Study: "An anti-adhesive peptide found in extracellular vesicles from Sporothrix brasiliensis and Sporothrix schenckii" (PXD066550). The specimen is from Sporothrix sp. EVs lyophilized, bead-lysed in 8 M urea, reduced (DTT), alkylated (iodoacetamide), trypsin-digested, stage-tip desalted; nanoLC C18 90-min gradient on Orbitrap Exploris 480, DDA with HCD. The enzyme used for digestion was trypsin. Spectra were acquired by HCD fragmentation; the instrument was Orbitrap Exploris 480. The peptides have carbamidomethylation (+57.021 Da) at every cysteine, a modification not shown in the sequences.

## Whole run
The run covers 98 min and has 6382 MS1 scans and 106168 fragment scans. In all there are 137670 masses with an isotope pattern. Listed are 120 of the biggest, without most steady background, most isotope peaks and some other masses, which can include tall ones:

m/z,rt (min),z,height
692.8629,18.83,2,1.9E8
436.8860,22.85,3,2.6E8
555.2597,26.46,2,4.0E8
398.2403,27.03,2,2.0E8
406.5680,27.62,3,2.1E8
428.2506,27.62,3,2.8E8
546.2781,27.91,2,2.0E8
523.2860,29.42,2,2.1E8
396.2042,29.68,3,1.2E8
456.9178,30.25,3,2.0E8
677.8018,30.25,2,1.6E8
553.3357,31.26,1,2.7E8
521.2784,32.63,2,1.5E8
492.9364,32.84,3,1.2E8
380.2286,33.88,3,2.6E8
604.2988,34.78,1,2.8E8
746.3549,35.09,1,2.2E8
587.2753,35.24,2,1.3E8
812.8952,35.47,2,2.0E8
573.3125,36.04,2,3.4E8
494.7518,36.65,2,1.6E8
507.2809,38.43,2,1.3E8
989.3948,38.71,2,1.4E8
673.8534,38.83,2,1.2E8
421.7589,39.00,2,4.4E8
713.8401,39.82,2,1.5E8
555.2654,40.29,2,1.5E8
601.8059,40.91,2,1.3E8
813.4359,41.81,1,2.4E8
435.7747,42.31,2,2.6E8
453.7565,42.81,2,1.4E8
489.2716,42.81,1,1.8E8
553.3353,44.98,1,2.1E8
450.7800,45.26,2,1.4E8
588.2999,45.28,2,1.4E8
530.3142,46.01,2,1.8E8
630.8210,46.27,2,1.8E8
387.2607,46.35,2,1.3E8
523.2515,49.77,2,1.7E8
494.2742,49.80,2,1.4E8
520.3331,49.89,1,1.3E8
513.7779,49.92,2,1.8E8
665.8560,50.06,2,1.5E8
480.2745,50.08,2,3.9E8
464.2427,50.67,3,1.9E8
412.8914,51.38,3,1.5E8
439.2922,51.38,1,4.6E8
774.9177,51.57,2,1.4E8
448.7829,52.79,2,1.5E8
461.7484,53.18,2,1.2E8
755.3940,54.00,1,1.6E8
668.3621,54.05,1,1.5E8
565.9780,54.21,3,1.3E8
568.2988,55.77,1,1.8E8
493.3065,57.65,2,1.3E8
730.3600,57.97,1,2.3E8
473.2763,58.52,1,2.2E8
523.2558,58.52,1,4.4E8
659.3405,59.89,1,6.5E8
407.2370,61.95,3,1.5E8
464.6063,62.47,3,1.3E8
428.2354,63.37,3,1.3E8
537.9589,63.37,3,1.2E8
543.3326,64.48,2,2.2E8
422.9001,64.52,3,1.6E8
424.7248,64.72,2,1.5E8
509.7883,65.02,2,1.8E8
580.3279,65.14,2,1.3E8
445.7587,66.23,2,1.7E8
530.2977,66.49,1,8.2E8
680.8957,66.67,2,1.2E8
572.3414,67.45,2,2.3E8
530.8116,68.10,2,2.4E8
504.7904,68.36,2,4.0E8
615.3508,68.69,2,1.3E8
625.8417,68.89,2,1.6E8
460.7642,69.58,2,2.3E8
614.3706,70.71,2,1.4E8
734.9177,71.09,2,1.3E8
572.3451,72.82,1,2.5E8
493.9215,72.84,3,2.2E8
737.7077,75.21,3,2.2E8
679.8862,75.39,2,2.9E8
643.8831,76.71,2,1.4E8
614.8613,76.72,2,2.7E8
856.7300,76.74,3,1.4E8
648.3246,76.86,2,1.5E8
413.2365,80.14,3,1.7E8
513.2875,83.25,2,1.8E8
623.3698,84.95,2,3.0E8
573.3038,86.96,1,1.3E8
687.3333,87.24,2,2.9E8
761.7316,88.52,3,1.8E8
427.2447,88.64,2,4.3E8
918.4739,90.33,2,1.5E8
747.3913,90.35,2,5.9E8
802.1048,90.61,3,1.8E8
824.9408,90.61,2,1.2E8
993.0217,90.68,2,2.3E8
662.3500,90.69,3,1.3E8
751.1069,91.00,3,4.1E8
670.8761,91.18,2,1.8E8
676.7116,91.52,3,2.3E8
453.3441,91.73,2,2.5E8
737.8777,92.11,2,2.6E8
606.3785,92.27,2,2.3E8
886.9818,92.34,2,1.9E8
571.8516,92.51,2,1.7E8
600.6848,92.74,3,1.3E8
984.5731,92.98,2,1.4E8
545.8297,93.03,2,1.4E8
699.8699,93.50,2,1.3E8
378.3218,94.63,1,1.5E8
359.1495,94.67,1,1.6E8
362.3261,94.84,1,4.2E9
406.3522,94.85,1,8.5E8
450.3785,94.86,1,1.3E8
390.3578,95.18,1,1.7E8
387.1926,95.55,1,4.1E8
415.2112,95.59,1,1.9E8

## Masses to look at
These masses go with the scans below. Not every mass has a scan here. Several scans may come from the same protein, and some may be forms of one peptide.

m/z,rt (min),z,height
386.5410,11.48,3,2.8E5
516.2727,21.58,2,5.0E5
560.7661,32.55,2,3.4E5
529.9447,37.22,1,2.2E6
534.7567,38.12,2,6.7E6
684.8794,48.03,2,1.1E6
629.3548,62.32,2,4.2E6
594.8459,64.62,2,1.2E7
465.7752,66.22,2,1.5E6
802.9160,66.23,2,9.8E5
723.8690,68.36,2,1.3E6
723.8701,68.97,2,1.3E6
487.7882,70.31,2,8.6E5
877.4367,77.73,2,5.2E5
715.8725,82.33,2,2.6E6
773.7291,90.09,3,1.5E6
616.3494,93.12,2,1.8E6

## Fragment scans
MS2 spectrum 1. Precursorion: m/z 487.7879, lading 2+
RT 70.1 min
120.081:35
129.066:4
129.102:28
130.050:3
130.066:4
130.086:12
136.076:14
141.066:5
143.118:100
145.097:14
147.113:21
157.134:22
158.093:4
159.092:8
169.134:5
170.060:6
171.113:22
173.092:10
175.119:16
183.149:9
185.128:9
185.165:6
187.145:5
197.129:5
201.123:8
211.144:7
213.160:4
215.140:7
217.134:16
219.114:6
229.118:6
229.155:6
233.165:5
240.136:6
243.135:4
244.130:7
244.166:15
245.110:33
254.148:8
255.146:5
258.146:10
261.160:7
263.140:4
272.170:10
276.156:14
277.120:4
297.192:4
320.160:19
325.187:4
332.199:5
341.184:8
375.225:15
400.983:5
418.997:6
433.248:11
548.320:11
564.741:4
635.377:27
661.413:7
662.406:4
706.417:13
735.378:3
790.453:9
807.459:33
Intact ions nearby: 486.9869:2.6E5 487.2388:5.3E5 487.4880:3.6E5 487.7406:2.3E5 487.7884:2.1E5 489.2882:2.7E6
Interpreted peaks: 175.119 (y1); 272.170 (y2); 548.320 (y4); 661.413 (y5); 790.453 (y6); 185.128 (b2); 158.093 (y1-NH3); 255.146 (y2-NH3); 157.134 (a2); 136.076 (Y immonium)
Sequence: ALEIYIPR
Conf.: 90%
Other contenders: nothing close
Protein: DnaJ-like protein xdj1 (XDJ1, A0ABP0B187, Sporothrix eucalyptigena)

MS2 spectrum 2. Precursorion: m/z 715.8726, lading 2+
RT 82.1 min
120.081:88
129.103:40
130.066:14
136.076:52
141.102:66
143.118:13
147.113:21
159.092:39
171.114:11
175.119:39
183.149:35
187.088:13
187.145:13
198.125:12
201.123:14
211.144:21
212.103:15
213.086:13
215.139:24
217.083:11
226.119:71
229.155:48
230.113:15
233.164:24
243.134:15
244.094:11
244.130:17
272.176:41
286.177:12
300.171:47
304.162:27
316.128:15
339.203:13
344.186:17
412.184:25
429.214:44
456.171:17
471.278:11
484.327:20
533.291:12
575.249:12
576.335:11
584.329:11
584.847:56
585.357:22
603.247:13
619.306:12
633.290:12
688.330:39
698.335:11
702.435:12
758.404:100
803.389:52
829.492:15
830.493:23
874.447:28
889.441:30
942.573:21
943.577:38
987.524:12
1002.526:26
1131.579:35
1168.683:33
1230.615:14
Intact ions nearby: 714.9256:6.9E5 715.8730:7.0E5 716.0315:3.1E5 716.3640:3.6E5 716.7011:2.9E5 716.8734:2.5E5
Interpreted peaks: 147.113 (y1); 533.291 (y5); 758.404 (y7); 889.441 (y8); 1002.526 (y9); 1131.579 (y10); 300.171 (b2); 429.214 (b3); 129.103 (y1-H2O); 272.176 (a2); 412.184 (internal PQAD); 159.092 (W immonium)
Sequence: IWELMPQADSIK
Conf.: 99%
Other contenders: nothing close
Protein: Eukaryotic translation initiation factor 3 subunit C (NIP1, A0ABP0CQI9, Sporothrix eucalyptigena)
Probable co-eluting peptide: RPYTEGLGLENIGLDVDER, 3+, precursor 716.03. Ions: 175.119 (y1); 304.162 (y2); 803.389 (y7); 874.447 (b8); 987.524 (b9); 1230.615 (b11)

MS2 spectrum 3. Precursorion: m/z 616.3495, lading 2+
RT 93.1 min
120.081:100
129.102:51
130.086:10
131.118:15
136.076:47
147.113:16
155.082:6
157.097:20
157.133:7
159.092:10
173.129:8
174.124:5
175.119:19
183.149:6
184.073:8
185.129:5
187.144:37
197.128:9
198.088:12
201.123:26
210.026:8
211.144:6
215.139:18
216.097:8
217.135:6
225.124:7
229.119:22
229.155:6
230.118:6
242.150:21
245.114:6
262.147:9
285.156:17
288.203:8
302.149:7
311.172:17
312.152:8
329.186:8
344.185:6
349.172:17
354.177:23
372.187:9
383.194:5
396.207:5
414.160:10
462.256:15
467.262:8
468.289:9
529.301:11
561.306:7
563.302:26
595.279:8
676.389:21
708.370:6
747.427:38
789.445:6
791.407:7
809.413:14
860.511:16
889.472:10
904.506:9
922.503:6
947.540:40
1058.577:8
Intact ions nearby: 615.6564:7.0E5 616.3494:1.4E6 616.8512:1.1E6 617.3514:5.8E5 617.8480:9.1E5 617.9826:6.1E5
Interpreted peaks: 147.113 (y1); 349.172 (y3); 462.256 (y4); 563.302 (y5); 676.389 (y6); 747.427 (y7); 860.511 (y8); 947.540 (y9); 157.097 (b1); 285.156 (b2); 372.187 (b3); 130.086 (y1-NH3); 245.114 (y2-NH3); 1058.577 (y10-NH3); 529.301 (y10-H2O++); 354.177 (b3-H2O); 467.262 (b4-H2O); 129.102 (a1)
Sequence: [Carbamyl]-LQSLALTLSDK
Conf.: 90%
Other contenders: nothing close
Protein: Eukaryotic translation initiation factor 3 subunit C (NIP1, A0ABP0CQI9, Sporothrix eucalyptigena)

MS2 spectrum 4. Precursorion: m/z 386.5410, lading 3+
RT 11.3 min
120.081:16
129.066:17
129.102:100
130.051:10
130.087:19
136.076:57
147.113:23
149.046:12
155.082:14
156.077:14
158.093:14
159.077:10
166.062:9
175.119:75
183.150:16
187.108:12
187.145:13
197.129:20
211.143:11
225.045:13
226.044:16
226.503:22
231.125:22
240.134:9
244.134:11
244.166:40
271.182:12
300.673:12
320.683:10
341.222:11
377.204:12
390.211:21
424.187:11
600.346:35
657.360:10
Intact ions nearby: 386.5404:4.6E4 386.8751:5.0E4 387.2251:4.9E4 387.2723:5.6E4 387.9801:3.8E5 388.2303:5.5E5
Interpreted peaks: nothing assigned
Sequence: unidentified

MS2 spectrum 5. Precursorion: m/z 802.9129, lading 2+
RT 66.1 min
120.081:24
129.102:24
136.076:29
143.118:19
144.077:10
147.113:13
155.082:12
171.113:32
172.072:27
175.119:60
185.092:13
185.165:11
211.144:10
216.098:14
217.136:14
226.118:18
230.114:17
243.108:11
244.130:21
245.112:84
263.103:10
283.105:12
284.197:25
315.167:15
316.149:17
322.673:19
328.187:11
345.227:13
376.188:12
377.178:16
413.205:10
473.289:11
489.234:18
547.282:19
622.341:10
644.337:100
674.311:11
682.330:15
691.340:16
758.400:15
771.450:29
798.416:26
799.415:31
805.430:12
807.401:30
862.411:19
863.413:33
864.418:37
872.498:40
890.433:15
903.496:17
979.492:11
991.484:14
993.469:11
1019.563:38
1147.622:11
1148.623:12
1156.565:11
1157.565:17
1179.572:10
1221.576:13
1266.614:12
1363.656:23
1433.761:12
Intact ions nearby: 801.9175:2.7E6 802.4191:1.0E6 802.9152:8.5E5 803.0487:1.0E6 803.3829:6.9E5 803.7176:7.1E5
Interpreted peaks: 175.119 (y1); 345.227 (y3); 473.289 (y5); 771.450 (y9); 872.498 (y10); 1019.563 (y11); 1147.622 (y12); 1433.761 (y16); 172.072 (b1); 243.108 (b2); 644.337 (y14-H2O++); 283.105 (b3-NH3); 144.077 (a1); 216.098 (internal GGT); 120.081 (F immonium); 1148.623 (y12 13C)
Sequence: [Carbamyl]-QAGGTQFTGGALGAAVR
Conf.: 90%
Other contenders: nothing close
Protein: Eukaryotic translation initiation factor 3 subunit C (NIP1, A0ABP0CQI9, Sporothrix eucalyptigena)

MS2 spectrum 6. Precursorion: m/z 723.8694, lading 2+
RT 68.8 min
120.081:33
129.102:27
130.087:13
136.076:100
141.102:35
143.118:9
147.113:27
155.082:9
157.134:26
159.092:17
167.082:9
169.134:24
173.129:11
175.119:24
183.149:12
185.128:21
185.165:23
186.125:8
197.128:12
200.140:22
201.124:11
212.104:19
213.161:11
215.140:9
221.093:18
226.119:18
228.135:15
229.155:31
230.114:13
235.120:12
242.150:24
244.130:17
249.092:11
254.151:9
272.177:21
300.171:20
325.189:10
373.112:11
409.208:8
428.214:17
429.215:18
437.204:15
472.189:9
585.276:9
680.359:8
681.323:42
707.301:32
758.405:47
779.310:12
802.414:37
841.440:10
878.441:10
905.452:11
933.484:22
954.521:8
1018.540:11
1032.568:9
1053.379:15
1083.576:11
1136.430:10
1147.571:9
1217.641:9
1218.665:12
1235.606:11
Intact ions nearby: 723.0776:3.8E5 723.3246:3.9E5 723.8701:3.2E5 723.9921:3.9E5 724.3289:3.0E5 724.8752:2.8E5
Against scan 2, the neutral mass is about 15.99 Da heavier. The peaks in common include scan 2's b2, b3, y1 and y7. Shifted by that mass: that scan's y8 to 905.452, y9 to 1018.540, y10 to 1147.571.
Interpreted peaks: 147.113 (y1); 758.405 (y7); 905.452 (y8); 1018.540 (y9); 1147.571 (y10); 300.171 (b2); 429.215 (b3); 129.102 (y1-H2O); 130.087 (y1-NH3); 841.440 (y8-CH4SO); 1083.576 (y10-CH4SO); 272.177 (a2); 159.092 (W immonium)
Sequence: IWELM[Oxidation]PQADSIK
Conf.: 90%
Other contenders: nothing close
Protein: Eukaryotic translation initiation factor 3 subunit C (NIP1, A0ABP0CQI9, Sporothrix eucalyptigena)

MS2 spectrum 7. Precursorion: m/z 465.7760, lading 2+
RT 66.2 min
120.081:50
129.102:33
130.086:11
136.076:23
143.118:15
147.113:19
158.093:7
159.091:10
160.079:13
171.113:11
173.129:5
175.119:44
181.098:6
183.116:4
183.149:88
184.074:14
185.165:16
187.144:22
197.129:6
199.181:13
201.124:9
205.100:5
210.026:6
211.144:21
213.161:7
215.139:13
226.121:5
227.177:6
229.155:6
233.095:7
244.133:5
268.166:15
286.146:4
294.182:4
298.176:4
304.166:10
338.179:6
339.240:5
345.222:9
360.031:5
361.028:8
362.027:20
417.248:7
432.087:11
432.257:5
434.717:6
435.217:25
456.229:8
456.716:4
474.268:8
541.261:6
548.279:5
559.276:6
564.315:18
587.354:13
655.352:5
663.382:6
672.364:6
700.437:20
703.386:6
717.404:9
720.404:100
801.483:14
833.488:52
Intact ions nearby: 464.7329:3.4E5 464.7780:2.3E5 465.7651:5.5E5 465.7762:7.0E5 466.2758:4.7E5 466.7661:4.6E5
Interpreted peaks: 175.119 (y1); 417.248 (y3); 564.315 (y4); 663.382 (y5); 720.404 (y6); 833.488 (y7); 211.144 (b2); 268.166 (b3); 158.093 (y1-NH3); 183.149 (a2); 143.118 (internal LG-CO); 171.113 (internal LG); 304.166 (internal GVF); 120.081 (F immonium)
Sequence: PLGVFLER
Conf.: 99%
Other contenders: nothing close
Protein: Plasma membrane proteolipid Pmp3 (PMP3, A0ABP0AMR7, Sporothrix eucalyptigena)

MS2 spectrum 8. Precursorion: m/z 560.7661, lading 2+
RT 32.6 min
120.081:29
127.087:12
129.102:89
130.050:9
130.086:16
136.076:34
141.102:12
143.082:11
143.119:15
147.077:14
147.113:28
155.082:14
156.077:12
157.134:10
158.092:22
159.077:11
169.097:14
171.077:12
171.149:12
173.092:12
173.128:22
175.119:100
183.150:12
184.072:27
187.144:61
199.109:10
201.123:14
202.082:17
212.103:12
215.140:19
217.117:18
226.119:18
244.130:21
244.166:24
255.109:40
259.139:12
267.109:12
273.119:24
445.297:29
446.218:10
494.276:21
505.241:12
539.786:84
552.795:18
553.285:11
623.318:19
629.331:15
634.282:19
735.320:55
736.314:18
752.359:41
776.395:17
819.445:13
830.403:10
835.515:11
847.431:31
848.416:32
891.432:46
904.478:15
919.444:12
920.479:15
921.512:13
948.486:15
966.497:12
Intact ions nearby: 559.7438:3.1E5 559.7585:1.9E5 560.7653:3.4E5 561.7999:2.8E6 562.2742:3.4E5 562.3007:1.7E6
Interpreted peaks: 175.119 (y1); 505.241 (y4); 634.282 (y5); 735.320 (y6); 848.416 (y7); 919.444 (y8); 202.082 (b2); 273.119 (b3); 158.092 (y1-NH3); 830.403 (y7-H2O); 184.072 (b2-H2O); 255.109 (b3-H2O)
Sequence: [Carbamyl]-ASALTESNER
Conf.: 80%
Other contenders: nothing close
Protein: Eukaryotic translation initiation factor 3 subunit C (NIP1, A0ABP0CQI9, Sporothrix eucalyptigena), if the peptide is right

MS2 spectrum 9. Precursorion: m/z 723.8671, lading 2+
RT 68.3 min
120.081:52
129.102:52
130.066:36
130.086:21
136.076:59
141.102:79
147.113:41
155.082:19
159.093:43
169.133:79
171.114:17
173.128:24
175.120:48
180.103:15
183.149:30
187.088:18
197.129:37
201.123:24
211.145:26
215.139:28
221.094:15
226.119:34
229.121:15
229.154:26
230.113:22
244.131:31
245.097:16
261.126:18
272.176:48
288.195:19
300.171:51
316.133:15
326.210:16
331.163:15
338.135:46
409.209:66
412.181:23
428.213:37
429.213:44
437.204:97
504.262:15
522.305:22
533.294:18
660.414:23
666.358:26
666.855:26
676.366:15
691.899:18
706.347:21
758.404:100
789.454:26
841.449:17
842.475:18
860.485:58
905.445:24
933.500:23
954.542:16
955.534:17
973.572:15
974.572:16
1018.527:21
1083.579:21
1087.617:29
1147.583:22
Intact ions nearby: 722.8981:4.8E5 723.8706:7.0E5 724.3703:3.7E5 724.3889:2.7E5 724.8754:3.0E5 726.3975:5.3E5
The same precursor as scan 6. Recurring here: scan 6's b2, b3, y1, y7, y8, y9 and y10.
Interpreted peaks: 147.113 (y1); 533.294 (y5); 758.404 (y7); 905.445 (y8); 1018.527 (y9); 1147.583 (y10); 300.171 (b2); 429.213 (b3); 129.102 (y1-H2O); 130.086 (y1-NH3); 841.449 (y8-CH4SO); 272.176 (a2); 412.181 (internal PQAD); 159.093 (W immonium)
Sequence: IWELM[Oxidation]PQADSIK
Conf.: 99%
Other contenders: nothing close
Protein: Eukaryotic translation initiation factor 3 subunit C (NIP1, A0ABP0CQI9, Sporothrix eucalyptigena)

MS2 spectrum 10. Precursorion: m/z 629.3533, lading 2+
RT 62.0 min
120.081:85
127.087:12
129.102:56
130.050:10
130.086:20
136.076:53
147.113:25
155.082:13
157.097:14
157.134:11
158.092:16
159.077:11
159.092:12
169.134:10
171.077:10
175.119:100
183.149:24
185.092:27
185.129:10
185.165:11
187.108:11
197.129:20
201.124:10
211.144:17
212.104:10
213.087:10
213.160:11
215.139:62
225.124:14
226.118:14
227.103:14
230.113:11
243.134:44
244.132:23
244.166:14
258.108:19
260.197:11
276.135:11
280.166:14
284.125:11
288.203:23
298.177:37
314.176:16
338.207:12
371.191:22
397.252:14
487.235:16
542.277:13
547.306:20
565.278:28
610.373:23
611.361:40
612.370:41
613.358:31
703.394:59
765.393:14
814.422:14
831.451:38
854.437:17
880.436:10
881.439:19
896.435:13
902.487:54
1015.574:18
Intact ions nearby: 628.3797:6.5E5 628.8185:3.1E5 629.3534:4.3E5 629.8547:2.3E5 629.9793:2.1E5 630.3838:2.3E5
Interpreted peaks: 175.119 (y1); 547.306 (y4); 703.394 (y6); 831.451 (y7); 902.487 (y8); 1015.574 (y9); 243.134 (b2); 158.092 (y1-NH3); 814.422 (y7-NH3); 225.124 (b2-H2O); 338.207 (b3-H2O); 215.139 (a2)
Sequence: ELLAQGVMIQR
Conf.: 99%
Other contenders: nothing close
Protein: Eukaryotic translation initiation factor 3 subunit C (NIP1, A0ABP0CQI9, Sporothrix eucalyptigena)

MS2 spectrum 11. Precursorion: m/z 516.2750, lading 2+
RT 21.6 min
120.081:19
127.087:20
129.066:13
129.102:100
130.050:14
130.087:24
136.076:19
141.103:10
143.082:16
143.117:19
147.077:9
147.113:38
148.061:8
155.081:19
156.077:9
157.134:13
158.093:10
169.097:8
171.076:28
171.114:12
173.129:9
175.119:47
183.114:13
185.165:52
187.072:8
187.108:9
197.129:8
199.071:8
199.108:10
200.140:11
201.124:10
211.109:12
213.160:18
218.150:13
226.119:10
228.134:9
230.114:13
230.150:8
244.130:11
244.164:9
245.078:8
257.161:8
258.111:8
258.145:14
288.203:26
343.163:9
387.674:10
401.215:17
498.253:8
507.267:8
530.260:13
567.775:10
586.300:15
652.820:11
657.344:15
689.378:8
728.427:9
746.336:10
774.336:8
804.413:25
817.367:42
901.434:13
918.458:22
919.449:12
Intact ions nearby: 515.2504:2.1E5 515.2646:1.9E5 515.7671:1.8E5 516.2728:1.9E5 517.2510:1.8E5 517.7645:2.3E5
Interpreted peaks: 147.113 (y1); 218.150 (y2); 689.378 (y6); 804.413 (y7); 918.458 (y8); 228.134 (b2); 343.163 (b3); 129.102 (y1-H2O); 130.087 (y1-NH3); 201.124 (y2-NH3); 901.434 (y8-NH3); 211.109 (b2-NH3); 200.140 (a2); 507.267 (precursor-H2O++)
Sequence: LNDEQTLAK
Conf.: 75%
Other contenders: LNDDEVKAK (25%)
The evidence is split between these peptides.
Protein: Ferrioxamine B transporter (SIT1, A0ABP0D9L7, Sporothrix epigloea), if the peptide is right

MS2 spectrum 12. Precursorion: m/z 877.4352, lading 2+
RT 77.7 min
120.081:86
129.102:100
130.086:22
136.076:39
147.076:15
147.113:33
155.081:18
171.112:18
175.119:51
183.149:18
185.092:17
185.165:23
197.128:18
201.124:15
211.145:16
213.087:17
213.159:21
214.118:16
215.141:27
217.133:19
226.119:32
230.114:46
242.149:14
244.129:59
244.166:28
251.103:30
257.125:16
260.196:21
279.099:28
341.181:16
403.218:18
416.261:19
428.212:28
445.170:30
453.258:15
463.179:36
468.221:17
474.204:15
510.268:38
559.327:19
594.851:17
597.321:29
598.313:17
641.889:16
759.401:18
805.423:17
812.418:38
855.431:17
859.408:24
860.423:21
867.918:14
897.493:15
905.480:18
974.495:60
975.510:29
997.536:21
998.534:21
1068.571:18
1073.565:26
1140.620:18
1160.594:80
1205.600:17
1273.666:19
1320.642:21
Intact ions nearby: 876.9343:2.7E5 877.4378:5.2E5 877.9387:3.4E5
Interpreted peaks: 175.119 (y1); 416.261 (y4); 759.401 (y7); 974.495 (y9); 1073.565 (y10); 1160.594 (y11); 1273.666 (y12); 279.099 (b2); 463.179 (b4-H2O); 251.103 (a2); 242.149 (internal GIA); 403.218 (internal TTIS); 136.076 (Y immonium)
Sequence: DYTTISVSQLDDGIAR
Conf.: 98%
Other contenders: nothing close
Protein: Aminotransferase class I/classII large domain-containing protein (SEUCBS140593_000585, A0ABP0AR50, Sporothrix eucalyptigena)

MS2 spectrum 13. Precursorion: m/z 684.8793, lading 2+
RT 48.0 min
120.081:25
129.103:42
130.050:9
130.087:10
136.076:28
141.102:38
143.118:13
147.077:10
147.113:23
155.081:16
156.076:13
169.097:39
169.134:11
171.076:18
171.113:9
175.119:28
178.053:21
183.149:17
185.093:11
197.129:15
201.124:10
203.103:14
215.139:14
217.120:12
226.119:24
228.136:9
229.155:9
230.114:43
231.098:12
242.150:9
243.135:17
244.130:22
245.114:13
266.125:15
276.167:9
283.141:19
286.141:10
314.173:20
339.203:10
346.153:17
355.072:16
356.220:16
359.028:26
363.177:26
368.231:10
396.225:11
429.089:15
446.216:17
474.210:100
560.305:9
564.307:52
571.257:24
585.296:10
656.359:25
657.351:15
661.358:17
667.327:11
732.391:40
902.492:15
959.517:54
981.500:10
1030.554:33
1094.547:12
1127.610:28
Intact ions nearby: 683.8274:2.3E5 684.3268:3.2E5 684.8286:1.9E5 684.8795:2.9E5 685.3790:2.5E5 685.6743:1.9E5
Interpreted peaks: 147.113 (y1); 560.305 (y6); 661.358 (y7); 732.391 (y8); 902.492 (y10); 959.517 (y11); 1030.554 (y12); 1127.610 (y13); 564.307 (y13++); 242.150 (b3); 339.203 (b4); 129.103 (y1-H2O); 130.087 (y1-NH3); 229.155 (y2-NH3); 226.119 (internal PAG); 228.136 (internal GGI); 230.114 (internal ATG); 283.141 (internal PAGG); 286.141 (internal EGV); 396.225 (internal PAGGI)
Sequence: AGIPAGGIATGAEGVK
Conf.: 99%
Other contenders: nothing close
Protein: Peptide hydrolase (APE3, A0ABP0BC79, Sporothrix eucalyptigena)

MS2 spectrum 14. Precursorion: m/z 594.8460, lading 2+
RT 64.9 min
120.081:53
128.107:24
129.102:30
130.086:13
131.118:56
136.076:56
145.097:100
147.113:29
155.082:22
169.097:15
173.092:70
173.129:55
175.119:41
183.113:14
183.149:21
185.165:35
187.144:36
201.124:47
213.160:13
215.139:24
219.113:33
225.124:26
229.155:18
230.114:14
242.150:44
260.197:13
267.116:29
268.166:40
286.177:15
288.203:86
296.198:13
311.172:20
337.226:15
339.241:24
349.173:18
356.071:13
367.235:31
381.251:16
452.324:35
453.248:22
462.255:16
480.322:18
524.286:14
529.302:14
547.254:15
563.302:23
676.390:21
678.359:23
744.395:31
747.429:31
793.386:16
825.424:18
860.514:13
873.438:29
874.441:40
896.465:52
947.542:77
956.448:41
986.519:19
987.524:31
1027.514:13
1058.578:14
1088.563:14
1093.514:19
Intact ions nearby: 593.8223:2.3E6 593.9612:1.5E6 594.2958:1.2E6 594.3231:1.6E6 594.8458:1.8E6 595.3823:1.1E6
Relative to scan 3, this peptide measures about 43.01 Da lighter. The peaks in common include scan 3's y1, y3, y4, y5, y6, y7, y8 and y9. Shifted by that mass: that scan's b2 to 242.150.
Interpreted peaks: 147.113 (y1); 349.173 (y3); 462.255 (y4); 563.302 (y5); 676.390 (y6); 747.429 (y7); 860.514 (y8); 947.542 (y9); 242.150 (b2); 129.102 (y1-H2O); 130.086 (y1-NH3); 1058.578 (y10-NH3); 529.302 (y10-H2O++); 225.124 (b2-NH3); 311.172 (b3-H2O)
Sequence: LQSLALTLSDK
Conf.: 99%
Other contenders: nothing close
Protein: Eukaryotic translation initiation factor 3 subunit C (NIP1, A0ABP0CQI9, Sporothrix eucalyptigena)

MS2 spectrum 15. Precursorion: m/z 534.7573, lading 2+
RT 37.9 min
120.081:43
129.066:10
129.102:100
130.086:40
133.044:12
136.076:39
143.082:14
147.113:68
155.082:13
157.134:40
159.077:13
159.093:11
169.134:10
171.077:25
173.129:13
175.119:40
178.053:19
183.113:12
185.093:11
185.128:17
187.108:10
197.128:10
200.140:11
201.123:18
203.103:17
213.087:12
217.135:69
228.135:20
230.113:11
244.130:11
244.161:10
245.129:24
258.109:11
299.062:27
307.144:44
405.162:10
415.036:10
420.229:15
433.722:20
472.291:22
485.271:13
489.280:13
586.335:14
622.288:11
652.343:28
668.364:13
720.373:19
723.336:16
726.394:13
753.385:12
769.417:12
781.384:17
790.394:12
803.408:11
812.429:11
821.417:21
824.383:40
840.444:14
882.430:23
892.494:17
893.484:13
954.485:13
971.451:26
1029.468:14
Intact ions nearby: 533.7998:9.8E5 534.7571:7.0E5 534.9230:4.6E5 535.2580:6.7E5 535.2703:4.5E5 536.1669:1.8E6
Interpreted peaks: 147.113 (y1); 307.144 (y2); 420.229 (y3); 622.288 (y5); 723.336 (y6); 824.383 (y7); 971.451 (y8); 245.129 (b2); 129.102 (y1-H2O); 130.086 (y1-NH3); 217.135 (a2); 405.162 (internal TTSD); 120.081 (F immonium); 133.044 (C(cam) immonium)
Sequence: PFTTSDICK
Conf.: 99%
Other contenders: nothing close
Protein: Plasma membrane proteolipid Pmp3 (PMP3, A0ABP0AMR7, Sporothrix eucalyptigena)

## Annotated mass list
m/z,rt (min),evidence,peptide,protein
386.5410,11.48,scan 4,unlabelled,-
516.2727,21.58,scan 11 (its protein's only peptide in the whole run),LNDEQTLAK (uncertain),"SIT1, if the peptide is right (rests on one peptide)"
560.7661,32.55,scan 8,[Carbamyl]-ASALTESNER (uncertain),"NIP1, if the peptide is right"
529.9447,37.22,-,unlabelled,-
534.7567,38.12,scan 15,PFTTSDICK,PMP3
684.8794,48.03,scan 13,AGIPAGGIATGAEGVK,APE3
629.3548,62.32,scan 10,ELLAQGVMIQR,NIP1
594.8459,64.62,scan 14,LQSLALTLSDK,NIP1
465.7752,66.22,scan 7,PLGVFLER,PMP3
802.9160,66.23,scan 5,[Carbamyl]-QAGGTQFTGGALGAAVR,NIP1
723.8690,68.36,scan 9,IWELM[Oxidation]PQADSIK,NIP1
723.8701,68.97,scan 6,IWELM[Oxidation]PQADSIK,NIP1
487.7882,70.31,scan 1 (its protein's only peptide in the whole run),ALEIYIPR,XDJ1 (rests on one peptide)
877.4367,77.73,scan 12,DYTTISVSQLDDGIAR,Aminotransferase class I/classII large domain-containing protein (A0ABP0AR50)
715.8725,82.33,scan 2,IWELMPQADSIK,NIP1
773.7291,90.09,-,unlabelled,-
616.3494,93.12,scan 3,[Carbamyl]-LQSLALTLSDK,NIP1

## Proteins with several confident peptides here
- Scans 2, 3, 5, 6, 9, 10 and 14: 4 peptides of Eukaryotic translation initiation factor 3 subunit C (NIP1, A0ABP0CQI9, Sporothrix eucalyptigena). These scans cover residues 580-590, 699-710, 787-797 and 852-868 of its 869 residues. Scan 8 may belong here too.
- Scans 7 and 15: 2 peptides of Plasma membrane proteolipid Pmp3 (PMP3, A0ABP0AMR7, Sporothrix eucalyptigena). These scans cover residues 2-10 and 19-26 of its 57 residues.